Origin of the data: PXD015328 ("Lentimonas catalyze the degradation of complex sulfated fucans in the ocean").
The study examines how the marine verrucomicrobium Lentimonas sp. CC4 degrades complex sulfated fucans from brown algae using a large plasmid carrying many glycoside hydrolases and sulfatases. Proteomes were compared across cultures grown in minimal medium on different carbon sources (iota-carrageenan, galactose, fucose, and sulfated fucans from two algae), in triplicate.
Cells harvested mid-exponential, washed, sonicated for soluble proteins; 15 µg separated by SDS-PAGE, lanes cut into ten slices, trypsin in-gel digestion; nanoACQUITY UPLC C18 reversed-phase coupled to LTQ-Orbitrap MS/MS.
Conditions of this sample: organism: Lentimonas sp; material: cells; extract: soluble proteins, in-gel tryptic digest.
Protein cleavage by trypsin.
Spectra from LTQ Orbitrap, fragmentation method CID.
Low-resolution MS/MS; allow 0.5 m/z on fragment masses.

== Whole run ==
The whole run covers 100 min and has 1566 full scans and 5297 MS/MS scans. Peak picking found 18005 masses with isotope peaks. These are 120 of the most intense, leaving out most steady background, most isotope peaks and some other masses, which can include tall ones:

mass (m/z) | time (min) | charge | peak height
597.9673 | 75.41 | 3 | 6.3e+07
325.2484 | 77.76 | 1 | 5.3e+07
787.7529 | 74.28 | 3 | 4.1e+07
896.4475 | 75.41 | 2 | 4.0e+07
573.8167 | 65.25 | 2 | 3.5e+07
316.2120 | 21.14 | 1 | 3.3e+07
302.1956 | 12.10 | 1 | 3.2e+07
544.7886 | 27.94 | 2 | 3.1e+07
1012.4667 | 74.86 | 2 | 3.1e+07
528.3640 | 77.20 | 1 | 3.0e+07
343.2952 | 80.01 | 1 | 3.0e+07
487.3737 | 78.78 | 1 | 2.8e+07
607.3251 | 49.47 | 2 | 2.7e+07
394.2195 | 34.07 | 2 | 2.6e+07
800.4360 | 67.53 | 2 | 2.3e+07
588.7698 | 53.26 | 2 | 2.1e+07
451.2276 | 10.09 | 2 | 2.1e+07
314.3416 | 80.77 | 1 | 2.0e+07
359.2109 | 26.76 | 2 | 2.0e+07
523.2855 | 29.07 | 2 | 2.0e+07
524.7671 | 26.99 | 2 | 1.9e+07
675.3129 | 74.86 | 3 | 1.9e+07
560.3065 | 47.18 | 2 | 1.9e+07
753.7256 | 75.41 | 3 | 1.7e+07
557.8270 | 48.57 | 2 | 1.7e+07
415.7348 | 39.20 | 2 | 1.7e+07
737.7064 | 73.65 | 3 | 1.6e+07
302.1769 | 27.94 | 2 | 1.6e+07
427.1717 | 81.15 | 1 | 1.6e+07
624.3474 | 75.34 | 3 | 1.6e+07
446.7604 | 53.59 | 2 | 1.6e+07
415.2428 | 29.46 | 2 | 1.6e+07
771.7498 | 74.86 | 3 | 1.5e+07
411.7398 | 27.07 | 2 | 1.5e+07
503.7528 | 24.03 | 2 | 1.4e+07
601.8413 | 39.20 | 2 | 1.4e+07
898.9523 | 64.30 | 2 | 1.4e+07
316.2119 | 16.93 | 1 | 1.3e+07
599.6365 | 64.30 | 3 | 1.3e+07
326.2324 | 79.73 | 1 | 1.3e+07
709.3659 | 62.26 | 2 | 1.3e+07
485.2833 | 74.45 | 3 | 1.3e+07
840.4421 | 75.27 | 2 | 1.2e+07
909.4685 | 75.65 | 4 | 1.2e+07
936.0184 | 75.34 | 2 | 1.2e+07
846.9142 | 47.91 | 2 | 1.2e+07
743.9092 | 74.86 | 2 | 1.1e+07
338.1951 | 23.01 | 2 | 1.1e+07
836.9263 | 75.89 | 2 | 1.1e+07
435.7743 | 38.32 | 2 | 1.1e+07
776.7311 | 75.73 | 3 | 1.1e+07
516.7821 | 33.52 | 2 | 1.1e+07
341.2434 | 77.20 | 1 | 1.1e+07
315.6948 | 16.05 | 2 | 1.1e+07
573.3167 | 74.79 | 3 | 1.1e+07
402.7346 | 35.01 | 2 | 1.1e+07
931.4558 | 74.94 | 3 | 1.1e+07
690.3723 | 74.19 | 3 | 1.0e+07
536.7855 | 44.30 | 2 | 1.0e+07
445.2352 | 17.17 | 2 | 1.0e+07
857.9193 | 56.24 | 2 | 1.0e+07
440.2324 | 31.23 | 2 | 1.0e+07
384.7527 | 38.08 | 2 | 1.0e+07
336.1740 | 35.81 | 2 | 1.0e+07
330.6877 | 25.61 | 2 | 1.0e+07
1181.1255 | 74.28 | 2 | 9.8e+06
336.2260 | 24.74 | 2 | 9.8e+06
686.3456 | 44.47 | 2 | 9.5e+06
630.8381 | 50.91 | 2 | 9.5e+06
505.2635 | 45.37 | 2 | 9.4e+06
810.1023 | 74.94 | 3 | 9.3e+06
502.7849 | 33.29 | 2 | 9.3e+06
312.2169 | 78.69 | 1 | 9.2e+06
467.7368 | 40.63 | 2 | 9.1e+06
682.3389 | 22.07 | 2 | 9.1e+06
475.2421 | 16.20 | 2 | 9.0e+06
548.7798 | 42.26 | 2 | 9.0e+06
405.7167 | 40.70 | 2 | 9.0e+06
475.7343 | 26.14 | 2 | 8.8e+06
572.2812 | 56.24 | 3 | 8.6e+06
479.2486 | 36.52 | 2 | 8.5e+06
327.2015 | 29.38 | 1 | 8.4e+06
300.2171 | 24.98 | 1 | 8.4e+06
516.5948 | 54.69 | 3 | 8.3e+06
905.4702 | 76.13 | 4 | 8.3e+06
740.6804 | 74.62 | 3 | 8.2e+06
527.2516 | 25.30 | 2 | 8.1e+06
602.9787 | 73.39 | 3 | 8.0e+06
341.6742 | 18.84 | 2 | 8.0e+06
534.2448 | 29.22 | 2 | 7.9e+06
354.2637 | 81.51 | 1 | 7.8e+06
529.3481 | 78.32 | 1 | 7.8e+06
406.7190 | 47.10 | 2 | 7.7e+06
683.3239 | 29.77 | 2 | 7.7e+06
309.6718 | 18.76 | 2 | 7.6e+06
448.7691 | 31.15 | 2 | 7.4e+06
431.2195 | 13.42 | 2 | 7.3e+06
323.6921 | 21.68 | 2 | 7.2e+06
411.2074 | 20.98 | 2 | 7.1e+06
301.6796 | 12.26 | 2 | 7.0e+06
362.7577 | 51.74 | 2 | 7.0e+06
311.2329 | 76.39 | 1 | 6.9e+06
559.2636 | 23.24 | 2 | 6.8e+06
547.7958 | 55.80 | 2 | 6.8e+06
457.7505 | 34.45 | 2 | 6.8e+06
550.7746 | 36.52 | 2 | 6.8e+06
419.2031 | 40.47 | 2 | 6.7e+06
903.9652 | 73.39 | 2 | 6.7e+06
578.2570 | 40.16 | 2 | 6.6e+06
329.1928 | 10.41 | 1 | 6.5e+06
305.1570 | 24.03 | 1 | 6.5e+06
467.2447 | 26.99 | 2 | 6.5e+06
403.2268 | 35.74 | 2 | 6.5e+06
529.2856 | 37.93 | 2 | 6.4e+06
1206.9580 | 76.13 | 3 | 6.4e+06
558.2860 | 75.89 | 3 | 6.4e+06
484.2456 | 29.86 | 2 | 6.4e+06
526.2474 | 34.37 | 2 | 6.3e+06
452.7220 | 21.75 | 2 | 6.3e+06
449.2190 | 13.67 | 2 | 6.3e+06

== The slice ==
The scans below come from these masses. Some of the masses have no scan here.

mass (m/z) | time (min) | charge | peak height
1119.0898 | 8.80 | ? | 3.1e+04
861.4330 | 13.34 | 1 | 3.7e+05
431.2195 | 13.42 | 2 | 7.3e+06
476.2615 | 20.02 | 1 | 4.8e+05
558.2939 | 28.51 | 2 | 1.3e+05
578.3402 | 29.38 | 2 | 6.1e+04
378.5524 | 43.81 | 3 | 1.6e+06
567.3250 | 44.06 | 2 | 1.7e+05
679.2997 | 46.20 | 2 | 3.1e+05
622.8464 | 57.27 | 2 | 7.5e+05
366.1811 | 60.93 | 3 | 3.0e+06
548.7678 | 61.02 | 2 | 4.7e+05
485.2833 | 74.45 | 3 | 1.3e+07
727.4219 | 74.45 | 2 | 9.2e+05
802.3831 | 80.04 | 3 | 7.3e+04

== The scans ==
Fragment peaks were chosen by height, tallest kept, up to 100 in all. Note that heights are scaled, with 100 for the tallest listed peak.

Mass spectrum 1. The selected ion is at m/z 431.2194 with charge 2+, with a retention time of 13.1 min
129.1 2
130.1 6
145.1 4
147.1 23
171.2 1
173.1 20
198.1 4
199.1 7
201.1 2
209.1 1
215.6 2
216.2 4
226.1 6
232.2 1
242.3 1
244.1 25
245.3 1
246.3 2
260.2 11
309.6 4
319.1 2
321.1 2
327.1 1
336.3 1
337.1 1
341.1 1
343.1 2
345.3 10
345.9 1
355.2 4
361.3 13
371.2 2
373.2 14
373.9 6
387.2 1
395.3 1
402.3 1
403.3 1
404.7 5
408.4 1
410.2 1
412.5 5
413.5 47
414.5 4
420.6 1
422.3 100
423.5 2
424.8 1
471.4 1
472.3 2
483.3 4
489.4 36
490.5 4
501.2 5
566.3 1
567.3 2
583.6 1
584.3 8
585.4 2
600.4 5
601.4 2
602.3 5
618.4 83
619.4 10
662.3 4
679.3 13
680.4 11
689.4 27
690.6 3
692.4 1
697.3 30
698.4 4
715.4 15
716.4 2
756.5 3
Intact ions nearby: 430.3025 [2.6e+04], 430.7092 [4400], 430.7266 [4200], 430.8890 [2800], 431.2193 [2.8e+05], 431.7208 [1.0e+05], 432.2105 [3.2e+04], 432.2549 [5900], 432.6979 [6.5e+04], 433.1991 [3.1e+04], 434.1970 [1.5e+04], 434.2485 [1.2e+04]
ID: DGAEQTIK
Confidence: almost certain, 99%
Peaks accounted for: 147.1 (y(1)), 260.2 (y(2)), 361.3 (y(3)), 489.4 (y(4)), 618.4 (y(5)), 689.4 (y(6)), 345.3 (y(6)^2), 373.9 (y(7)^2), 173.1 (b(2)), 244.1 (b(3)), 373.2 (b(4)), 501.2 (b(5)), 602.3 (b(6)), 715.4 (b(7)), 129.1 (y(1)-18), 130.1 (y(1)-17), 472.3 (y(4)-17), 600.4 (y(5)-18), 226.1 (b(3)-18), 355.2 (b(4)-18), 483.3 (b(5)-18), 584.3 (b(6)-18), 697.3 (b(7)-18), 145.1 (a(2)), 216.2 (a(3)), 422.3 (prec-18^2), 490.5 (y(4) 13C), 585.4 (b(6)-18 13C), 619.4 (y(5) 13C), 690.6 (y(6) 13C), 716.4 (b(7) 13C)

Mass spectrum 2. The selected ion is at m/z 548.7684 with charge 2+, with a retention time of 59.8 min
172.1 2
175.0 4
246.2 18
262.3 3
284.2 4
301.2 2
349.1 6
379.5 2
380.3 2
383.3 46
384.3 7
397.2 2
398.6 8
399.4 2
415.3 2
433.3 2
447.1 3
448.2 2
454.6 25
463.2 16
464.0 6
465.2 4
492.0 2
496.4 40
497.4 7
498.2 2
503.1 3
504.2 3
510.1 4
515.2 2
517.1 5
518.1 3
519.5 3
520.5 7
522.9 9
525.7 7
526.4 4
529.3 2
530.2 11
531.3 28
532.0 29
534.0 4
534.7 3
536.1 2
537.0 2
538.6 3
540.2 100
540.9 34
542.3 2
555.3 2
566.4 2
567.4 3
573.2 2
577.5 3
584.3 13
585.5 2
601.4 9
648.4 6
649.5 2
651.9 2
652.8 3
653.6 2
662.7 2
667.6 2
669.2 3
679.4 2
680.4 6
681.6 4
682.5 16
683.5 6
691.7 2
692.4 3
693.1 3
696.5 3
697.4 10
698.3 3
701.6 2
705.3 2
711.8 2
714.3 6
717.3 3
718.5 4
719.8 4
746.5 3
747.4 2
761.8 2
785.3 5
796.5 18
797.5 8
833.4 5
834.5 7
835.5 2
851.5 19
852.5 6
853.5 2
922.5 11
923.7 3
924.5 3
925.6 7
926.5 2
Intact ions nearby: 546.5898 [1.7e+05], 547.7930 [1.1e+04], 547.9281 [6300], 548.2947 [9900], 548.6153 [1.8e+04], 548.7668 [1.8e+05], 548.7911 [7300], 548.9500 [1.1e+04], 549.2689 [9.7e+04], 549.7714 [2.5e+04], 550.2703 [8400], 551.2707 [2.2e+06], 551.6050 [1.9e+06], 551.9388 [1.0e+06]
ID: GNENWLHAR
Confidence: almost certain, 99%
Peaks accounted for: 246.2 (y(2)), 383.3 (y(3)), 496.4 (y(4)), 682.5 (y(5)), 796.5 (y(6)), 925.6 (y(7)), 463.2 (y(7)^2), 172.1 (b(2)), 301.2 (b(3)), 601.4 (b(5)), 714.3 (b(6)), 851.5 (b(7)), 922.5 (b(8)), 454.6 (y(7)-18^2), 284.2 (b(3)-17), 397.2 (b(4)-18), 584.3 (b(5)-17), 697.4 (b(6)-17), 834.5 (b(7)-17), 540.2 (prec-18^2), 384.3 (y(3) 13C), 497.4 (y(4) 13C), 585.5 (b(5)-17 13C), 683.5 (y(5) 13C), 698.3 (b(6)-17 13C), 797.5 (y(6) 13C), 835.5 (b(7)-17 13C), 852.5 (b(7) 13C), 926.5 (y(7) 13C)

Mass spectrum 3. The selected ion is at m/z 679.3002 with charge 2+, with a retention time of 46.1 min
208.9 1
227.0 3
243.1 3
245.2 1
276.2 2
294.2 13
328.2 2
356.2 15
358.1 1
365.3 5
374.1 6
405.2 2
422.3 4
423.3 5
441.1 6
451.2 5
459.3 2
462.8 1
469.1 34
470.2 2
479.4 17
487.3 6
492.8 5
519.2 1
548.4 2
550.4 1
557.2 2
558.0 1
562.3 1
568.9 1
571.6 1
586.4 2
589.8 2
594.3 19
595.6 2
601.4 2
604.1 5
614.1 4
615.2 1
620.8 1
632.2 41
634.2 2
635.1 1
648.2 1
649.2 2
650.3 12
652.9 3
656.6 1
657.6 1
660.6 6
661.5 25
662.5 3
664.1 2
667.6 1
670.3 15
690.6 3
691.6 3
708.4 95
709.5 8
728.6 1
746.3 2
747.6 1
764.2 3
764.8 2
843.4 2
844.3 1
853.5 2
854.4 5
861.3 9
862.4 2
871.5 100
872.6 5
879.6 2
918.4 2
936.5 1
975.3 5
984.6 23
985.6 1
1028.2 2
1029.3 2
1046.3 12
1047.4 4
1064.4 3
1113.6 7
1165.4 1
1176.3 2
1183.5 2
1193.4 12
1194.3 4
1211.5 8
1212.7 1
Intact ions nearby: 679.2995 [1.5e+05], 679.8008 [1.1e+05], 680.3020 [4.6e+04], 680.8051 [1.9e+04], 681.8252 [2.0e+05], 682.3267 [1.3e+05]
ID: EDELYNDGGAFK
Confidence: almost certain, 99%
Peaks accounted for: 294.2 (y(2)), 365.3 (y(3)), 422.3 (y(4)), 479.4 (y(5)), 594.3 (y(6)), 708.4 (y(7)), 871.5 (y(8)), 984.6 (y(9)), 492.8 (y(9)^2), 1113.6 (y(10)), 374.1 (b(3)), 487.3 (b(4)), 650.3 (b(5)), 1064.4 (b(10)), 1211.5 (b(11)), 854.4 (y(8)-17), 227.0 (b(2)-18), 356.2 (b(3)-18), 469.1 (b(4)-18), 632.2 (b(5)-18), 746.3 (b(6)-18), 861.3 (b(7)-18), 918.4 (b(8)-18), 1046.3 (b(10)-18), 1193.4 (b(11)-18), 1183.5 (a(11)), 670.3 (prec-18^2), 470.2 (b(4)-18 13C), 709.5 (y(7) 13C), 872.6 (y(8) 13C), 985.6 (y(9) 13C), 1194.3 (b(11)-18 13C), 1212.7 (b(11) 13C)

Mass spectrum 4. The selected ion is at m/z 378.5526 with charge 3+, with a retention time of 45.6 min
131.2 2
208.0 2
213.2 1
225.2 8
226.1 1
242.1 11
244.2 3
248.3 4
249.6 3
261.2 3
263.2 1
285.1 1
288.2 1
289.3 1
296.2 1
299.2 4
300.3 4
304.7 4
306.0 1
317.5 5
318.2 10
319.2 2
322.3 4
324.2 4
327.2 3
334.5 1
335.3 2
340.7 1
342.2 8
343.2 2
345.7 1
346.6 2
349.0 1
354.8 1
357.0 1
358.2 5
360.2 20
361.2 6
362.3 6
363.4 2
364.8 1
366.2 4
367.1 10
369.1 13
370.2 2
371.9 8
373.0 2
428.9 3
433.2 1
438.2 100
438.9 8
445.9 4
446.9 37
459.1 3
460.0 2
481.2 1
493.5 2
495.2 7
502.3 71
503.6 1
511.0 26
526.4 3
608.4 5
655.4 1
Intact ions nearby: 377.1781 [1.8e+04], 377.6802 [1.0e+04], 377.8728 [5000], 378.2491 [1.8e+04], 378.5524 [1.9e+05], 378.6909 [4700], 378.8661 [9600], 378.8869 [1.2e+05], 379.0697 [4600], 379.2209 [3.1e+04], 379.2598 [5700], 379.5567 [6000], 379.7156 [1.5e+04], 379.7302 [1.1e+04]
ID: IQQGVLHNPK
Confidence: almost certain, 99%
Peaks accounted for: 244.2 (y(2)), 358.2 (y(3)), 495.2 (y(4)), 608.4 (y(5)), 304.7 (y(5)^2), 446.9 (y(8)^2), 511.0 (y(9)^2), 242.1 (b(2)), 526.4 (b(5)), 445.9 (b(8)^2), 225.2 (b(2)-17), 342.2 (a(3))

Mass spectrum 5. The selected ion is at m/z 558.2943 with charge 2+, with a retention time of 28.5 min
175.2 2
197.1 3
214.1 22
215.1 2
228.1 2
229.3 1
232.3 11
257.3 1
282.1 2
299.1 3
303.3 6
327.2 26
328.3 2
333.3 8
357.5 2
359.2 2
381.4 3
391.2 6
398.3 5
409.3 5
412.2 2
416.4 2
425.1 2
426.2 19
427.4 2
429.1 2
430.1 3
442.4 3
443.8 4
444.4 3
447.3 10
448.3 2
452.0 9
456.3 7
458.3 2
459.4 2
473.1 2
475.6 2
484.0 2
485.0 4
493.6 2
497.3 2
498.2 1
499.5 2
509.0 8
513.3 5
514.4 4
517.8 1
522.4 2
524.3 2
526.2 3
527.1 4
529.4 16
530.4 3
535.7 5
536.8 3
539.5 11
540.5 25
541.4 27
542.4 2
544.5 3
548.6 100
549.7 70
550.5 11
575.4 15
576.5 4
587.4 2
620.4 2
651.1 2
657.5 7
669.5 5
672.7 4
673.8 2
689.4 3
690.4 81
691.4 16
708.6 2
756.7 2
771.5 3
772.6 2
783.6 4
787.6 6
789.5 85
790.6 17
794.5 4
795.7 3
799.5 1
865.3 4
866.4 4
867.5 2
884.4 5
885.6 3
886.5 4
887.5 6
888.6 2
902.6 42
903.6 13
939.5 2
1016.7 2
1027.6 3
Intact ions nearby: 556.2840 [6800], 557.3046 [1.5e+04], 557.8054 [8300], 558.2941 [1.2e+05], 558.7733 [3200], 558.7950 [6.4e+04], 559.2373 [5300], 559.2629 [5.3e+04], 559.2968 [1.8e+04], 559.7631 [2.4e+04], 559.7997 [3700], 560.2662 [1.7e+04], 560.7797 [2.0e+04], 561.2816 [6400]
ID: VNIVDQNTGR
Confidence: almost certain, 99%
Peaks accounted for: 175.2 (y(1)), 232.3 (y(2)), 333.3 (y(3)), 447.3 (y(4)), 575.4 (y(5)), 690.4 (y(6)), 789.5 (y(7)), 902.6 (y(8)), 452.0 (y(8)^2), 214.1 (b(2)), 327.2 (b(3)), 426.2 (b(4)), 541.4 (b(5)), 669.5 (b(6)), 783.6 (b(7)), 197.1 (b(2)-17), 409.3 (b(4)-17), 524.3 (b(5)-17), 398.3 (a(4)), 513.3 (a(5)), 427.4 (b(4) 13C), 448.3 (y(4) 13C), 542.4 (b(5) 13C), 576.5 (y(5) 13C), 691.4 (y(6) 13C), 790.6 (y(7) 13C), 903.6 (y(8) 13C)

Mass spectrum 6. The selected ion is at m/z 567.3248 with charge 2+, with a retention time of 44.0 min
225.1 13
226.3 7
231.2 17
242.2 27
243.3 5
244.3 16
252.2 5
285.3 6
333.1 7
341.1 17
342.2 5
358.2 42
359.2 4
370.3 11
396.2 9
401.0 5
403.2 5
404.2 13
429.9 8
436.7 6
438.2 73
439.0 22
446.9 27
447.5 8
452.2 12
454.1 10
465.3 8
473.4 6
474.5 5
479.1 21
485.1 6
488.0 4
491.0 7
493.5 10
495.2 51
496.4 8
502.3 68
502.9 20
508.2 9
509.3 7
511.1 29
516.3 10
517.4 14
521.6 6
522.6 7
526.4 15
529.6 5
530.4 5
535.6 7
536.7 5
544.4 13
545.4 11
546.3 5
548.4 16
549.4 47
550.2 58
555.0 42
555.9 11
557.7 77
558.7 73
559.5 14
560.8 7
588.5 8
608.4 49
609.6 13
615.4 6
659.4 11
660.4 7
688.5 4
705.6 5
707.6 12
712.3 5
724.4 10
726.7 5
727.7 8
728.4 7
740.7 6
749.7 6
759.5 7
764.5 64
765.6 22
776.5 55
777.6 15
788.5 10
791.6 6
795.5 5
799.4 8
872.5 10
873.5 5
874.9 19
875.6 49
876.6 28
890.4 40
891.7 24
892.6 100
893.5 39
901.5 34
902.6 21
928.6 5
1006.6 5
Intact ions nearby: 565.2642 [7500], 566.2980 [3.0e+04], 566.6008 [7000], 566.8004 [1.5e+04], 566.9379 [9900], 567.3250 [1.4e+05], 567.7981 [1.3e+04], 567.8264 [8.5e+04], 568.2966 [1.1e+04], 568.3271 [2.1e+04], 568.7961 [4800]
Same neutral mass as scan 4, in a different charge state, but 2 min earlier. The peaks in common include that scan's b(2), b(5), y(2), y(3), y(4), y(5), y(8)^2 and y(9)^2.
ID: IQQGVLHNPK
Confidence: almost certain, 99%
Peaks accounted for: 244.3 (y(2)), 358.2 (y(3)), 495.2 (y(4)), 608.4 (y(5)), 707.6 (y(6)), 764.5 (y(7)), 892.6 (y(8)), 446.9 (y(8)^2), 511.1 (y(9)^2), 242.2 (b(2)), 370.3 (b(3)), 526.4 (b(5)), 776.5 (b(7)), 890.4 (b(8)), 225.1 (b(2)-17), 759.5 (b(7)-17), 872.5 (b(8)-18), 359.2 (y(3) 13C), 496.4 (y(4) 13C), 609.6 (y(5) 13C), 765.6 (y(7) 13C), 777.6 (b(7) 13C), 893.5 (y(8) 13C)

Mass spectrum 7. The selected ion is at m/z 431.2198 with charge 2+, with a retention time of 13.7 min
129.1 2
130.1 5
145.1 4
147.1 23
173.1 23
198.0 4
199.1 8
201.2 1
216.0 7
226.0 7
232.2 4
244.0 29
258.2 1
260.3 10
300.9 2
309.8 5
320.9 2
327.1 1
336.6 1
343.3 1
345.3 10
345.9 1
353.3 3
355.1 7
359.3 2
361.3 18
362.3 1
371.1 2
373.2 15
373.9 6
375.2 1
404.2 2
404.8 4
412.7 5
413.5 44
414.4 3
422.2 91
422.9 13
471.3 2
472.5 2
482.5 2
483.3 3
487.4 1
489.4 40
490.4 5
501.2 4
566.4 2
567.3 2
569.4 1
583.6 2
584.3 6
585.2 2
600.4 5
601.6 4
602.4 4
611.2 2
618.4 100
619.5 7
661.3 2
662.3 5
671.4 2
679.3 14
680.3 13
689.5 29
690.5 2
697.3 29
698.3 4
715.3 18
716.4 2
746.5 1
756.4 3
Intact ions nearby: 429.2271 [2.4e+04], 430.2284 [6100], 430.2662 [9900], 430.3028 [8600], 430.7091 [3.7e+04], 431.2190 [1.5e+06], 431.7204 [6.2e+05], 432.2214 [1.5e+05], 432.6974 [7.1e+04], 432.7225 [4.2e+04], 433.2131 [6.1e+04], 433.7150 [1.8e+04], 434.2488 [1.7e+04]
Same precursor as scan 1. Shared peaks include scan 1's b(7), y(1), y(2), y(3), y(4), y(5), y(6) and y(7)^2.
ID: DGAEQTIK
Confidence: almost certain, 99%
Peaks accounted for: 147.1 (y(1)), 260.3 (y(2)), 361.3 (y(3)), 489.4 (y(4)), 618.4 (y(5)), 309.8 (y(5)^2), 689.5 (y(6)), 373.9 (y(7)^2), 173.1 (b(2)), 244.0 (b(3)), 373.2 (b(4)), 501.2 (b(5)), 715.3 (b(7)), 130.1 (y(1)-17), 471.3 (y(4)-18), 600.4 (y(5)-18), 355.1 (b(4)-18), 483.3 (b(5)-18), 584.3 (b(6)-18), 697.3 (b(7)-18), 145.1 (a(2)), 345.3 (y(6)^2 or a(4)), 422.2 (prec-18^2), 362.3 (y(3) 13C), 490.4 (y(4) 13C), 619.5 (y(5) 13C), 690.5 (y(6) 13C), 716.4 (b(7) 13C)

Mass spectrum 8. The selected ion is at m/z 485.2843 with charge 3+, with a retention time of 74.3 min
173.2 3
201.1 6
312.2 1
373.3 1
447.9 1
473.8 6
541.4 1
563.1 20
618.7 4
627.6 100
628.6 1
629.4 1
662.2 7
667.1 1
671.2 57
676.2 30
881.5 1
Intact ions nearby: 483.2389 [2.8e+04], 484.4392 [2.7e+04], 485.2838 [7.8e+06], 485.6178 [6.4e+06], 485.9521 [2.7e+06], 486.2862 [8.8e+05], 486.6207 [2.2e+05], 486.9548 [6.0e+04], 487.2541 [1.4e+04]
ID: LSEGRPNVIDLIK
Confidence: highly likely, 90%
Peaks accounted for: 563.1 (y(10)^2), 627.6 (y(11)^2), 671.2 (y(12)^2), 201.1 (b(2)), 173.2 (a(2))

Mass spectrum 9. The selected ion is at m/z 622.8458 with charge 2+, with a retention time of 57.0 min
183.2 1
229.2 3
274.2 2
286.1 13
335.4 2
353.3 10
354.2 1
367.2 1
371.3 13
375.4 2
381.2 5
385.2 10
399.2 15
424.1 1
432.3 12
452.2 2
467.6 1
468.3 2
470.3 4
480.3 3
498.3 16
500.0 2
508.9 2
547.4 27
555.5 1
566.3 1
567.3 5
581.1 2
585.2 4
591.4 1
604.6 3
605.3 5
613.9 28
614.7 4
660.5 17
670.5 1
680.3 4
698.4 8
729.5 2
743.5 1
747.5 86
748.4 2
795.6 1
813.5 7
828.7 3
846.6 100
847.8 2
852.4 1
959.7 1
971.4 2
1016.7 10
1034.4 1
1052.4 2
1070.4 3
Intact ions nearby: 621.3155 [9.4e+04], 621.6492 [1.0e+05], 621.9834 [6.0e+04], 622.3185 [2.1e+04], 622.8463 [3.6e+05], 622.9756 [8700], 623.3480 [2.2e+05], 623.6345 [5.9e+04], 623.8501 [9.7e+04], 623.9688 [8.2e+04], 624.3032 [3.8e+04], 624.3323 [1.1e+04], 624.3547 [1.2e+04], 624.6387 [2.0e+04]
ID: IDGIVSLDGTVR
Confidence: almost certain, 99%
Peaks accounted for: 432.3 (y(4)), 547.4 (y(5)), 660.5 (y(6)), 747.5 (y(7)), 846.6 (y(8)), 1016.7 (y(10)), 229.2 (b(2)), 286.1 (b(3)), 399.2 (b(4)), 498.3 (b(5)), 585.2 (b(6)), 698.4 (b(7)), 813.5 (b(8)), 971.4 (b(10)), 1070.4 (b(11)), 828.7 (y(8)-18), 500.0 (y(10)-18^2), 381.2 (b(4)-18), 567.3 (b(6)-18), 680.3 (b(7)-18), 371.3 (a(4)), 470.3 (a(5)), 613.9 (prec-18^2), 748.4 (y(7) 13C), 847.8 (y(8) 13C)

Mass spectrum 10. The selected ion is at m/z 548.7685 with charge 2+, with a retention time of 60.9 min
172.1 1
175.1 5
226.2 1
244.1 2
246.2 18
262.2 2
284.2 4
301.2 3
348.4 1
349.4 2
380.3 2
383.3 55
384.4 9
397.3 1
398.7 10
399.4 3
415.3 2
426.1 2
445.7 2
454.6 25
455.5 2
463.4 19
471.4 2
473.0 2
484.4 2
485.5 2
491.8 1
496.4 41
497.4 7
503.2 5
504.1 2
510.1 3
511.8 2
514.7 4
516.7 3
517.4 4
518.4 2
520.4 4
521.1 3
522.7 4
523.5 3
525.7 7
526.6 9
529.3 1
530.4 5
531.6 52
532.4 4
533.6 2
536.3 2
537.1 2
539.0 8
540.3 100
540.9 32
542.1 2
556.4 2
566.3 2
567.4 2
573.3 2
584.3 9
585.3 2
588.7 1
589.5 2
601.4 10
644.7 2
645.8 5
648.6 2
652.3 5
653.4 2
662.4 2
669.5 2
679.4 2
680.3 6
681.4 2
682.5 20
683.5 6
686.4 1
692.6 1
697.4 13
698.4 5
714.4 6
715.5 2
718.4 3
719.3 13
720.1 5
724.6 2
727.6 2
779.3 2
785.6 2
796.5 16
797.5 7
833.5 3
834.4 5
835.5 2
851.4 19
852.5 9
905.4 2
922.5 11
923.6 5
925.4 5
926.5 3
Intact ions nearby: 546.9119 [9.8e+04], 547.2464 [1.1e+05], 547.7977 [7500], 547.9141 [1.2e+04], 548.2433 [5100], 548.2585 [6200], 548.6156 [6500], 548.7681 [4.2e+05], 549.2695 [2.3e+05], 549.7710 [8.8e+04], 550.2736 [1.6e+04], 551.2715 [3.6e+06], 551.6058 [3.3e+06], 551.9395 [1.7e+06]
The same precursor as scan 2. The peaks in common include that scan's b(8), y(2), y(3), y(4), y(5), y(6), y(7) and y(7)^2.
ID: GNENWLHAR
Confidence: almost certain, 99%
Peaks accounted for: 175.1 (y(1)), 246.2 (y(2)), 383.3 (y(3)), 496.4 (y(4)), 682.5 (y(5)), 796.5 (y(6)), 398.7 (y(6)^2), 925.4 (y(7)), 463.4 (y(7)^2), 301.2 (b(3)), 601.4 (b(5)), 714.4 (b(6)), 851.4 (b(7)), 922.5 (b(8)), 284.2 (b(3)-17), 584.3 (b(5)-17), 697.4 (b(6)-17), 833.5 (b(7)-18), 834.4 (b(7)-17), 384.4 (y(3) 13C), 497.4 (y(4) 13C), 585.3 (b(5)-17 13C), 683.5 (y(5) 13C), 698.4 (b(6)-17 13C), 715.5 (b(6) 13C), 797.5 (y(6) 13C), 835.5 (b(7)-17 13C), 852.5 (b(7) 13C), 923.6 (b(8) 13C), 926.5 (y(7) 13C)

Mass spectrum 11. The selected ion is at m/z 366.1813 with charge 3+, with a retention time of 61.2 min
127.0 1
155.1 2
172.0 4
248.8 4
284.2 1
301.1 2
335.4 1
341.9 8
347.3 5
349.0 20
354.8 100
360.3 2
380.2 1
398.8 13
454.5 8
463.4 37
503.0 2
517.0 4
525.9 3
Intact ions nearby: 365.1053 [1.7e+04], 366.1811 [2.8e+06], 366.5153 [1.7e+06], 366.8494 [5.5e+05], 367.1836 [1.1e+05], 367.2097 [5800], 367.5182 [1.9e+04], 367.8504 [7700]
The same neutral mass as scan 2, in a different charge state. Recurring here: scan 2's b(2), b(3) and y(7)^2.
ID: GNENWLHAR
Confidence: almost certain, 99%
Peaks accounted for: 248.8 (y(4)^2), 341.9 (y(5)^2), 398.8 (y(6)^2), 463.4 (y(7)^2), 347.3 (y(8)^3), 172.0 (b(2)), 301.1 (b(3)), 454.5 (y(7)-18^2), 155.1 (b(2)-17), 349.0 (b(6)-18^2), 360.3 (prec-18^3)

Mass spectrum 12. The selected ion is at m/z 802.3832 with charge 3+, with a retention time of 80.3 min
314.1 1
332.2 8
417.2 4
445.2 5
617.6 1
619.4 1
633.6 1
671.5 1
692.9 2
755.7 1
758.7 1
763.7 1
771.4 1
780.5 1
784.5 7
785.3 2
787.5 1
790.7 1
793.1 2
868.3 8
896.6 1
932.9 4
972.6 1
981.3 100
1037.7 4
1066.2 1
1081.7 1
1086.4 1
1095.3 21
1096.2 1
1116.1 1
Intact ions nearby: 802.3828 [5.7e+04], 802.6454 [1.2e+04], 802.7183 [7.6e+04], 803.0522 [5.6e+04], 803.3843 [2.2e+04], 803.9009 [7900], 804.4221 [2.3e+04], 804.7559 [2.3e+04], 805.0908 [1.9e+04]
ID: SIQDPEAFWAEAAEELHWFK via the M+1 peak
Confidence: more likely than not, 75%
Peaks accounted for: 868.3 (y(14)^2), 932.9 (y(15)^2), 981.3 (y(16)^2)

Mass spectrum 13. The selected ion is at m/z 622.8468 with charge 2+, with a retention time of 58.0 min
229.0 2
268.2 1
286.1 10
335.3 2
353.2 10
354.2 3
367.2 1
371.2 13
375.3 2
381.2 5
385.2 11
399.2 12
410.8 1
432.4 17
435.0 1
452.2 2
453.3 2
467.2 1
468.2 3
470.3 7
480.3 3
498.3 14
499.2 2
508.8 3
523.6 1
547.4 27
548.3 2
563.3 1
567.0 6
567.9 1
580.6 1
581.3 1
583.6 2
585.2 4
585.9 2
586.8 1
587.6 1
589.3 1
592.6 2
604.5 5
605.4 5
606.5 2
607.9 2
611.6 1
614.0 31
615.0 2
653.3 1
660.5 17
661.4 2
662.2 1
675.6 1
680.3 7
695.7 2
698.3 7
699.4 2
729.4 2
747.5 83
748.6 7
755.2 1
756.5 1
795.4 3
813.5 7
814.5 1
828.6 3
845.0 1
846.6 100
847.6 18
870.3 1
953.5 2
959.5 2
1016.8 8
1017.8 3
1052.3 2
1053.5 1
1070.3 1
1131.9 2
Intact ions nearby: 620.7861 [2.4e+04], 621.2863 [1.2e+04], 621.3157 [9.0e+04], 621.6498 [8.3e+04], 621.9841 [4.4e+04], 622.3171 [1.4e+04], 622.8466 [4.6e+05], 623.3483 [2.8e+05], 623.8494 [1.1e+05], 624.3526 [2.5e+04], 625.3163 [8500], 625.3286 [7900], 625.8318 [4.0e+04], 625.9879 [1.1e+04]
Same precursor as scan 9. Recurring here: that scan's b(7), b(8), y(4), y(5), y(6), y(7), y(8) and y(10).
ID: IDGIVSLDGTVR
Confidence: almost certain, 99%
Peaks accounted for: 432.4 (y(4)), 547.4 (y(5)), 660.5 (y(6)), 747.5 (y(7)), 846.6 (y(8)), 1016.8 (y(10)), 508.8 (y(10)^2), 229.0 (b(2)), 286.1 (b(3)), 399.2 (b(4)), 498.3 (b(5)), 585.2 (b(6)), 698.3 (b(7)), 813.5 (b(8)), 828.6 (y(8)-18), 381.2 (b(4)-18), 680.3 (b(7)-18), 795.4 (b(8)-18), 371.2 (a(4)), 470.3 (a(5)), 614.0 (prec-18^2), 499.2 (b(5) 13C), 548.3 (y(5) 13C), 661.4 (y(6) 13C), 699.4 (b(7) 13C), 748.6 (y(7) 13C), 814.5 (b(8) 13C), 847.6 (y(8) 13C), 1017.8 (y(10) 13C)

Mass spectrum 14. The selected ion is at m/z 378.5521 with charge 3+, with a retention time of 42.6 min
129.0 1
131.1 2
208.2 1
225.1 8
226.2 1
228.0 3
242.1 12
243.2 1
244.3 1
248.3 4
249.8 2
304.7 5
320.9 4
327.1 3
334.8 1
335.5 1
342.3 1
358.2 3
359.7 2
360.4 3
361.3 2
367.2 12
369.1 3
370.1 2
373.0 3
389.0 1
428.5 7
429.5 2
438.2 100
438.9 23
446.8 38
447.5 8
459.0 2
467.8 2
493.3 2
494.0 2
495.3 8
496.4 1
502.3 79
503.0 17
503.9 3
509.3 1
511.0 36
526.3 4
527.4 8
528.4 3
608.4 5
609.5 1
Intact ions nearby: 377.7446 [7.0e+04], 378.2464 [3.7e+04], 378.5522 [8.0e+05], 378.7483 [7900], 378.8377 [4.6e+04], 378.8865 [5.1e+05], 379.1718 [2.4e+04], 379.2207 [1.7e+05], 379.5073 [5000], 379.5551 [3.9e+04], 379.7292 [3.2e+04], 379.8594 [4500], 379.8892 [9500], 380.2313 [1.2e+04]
The same neutral mass as scan 6, in a different charge state. Recurring here: scan 6's b(2), b(5), y(3), y(4), y(5), y(8)^2 and y(9)^2.
ID: IQQGVLHNPK
Confidence: almost certain, 99%
Peaks accounted for: 358.2 (y(3)), 495.3 (y(4)), 248.3 (y(4)^2), 608.4 (y(5)), 304.7 (y(5)^2), 446.8 (y(8)^2), 511.0 (y(9)^2), 242.1 (b(2)), 526.3 (b(5)), 225.1 (b(2)-17), 496.4 (y(4) 13C), 609.5 (y(5) 13C)

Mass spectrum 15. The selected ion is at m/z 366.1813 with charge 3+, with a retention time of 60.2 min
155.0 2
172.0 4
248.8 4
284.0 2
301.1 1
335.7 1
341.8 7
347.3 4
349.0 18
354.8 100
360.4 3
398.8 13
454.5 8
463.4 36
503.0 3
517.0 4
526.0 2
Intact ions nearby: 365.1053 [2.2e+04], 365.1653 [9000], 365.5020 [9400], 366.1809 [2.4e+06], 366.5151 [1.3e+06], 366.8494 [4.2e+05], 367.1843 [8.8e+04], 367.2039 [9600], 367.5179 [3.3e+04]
The same precursor as scan 11. Shared peaks include scan 11's b(2), b(3), y(4)^2, y(5)^2, y(6)^2, y(7)^2 and y(8)^3.
ID: GNENWLHAR
Confidence: almost certain, 99%
Peaks accounted for: 248.8 (y(4)^2), 341.8 (y(5)^2), 398.8 (y(6)^2), 463.4 (y(7)^2), 347.3 (y(8)^3), 172.0 (b(2)), 301.1 (b(3)), 349.0 (b(6)-18^2), 360.4 (prec-18^3)

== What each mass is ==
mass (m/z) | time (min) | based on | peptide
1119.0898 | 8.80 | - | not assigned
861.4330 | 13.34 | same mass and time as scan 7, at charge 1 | DGAEQTIK
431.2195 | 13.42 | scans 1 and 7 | DGAEQTIK
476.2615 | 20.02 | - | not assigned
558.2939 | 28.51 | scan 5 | VNIVDQNTGR
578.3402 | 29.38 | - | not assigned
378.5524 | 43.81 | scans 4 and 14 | IQQGVLHNPK
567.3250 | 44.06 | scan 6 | IQQGVLHNPK
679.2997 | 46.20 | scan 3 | EDELYNDGGAFK
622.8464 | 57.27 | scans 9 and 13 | IDGIVSLDGTVR
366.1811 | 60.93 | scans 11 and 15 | GNENWLHAR
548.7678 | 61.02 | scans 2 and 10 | GNENWLHAR
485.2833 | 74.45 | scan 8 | LSEGRPNVIDLIK
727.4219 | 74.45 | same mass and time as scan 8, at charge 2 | LSEGRPNVIDLIK
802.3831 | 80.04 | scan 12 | SIQDPEAFWAEAAEELHWFK via the M+1 peak (uncertain)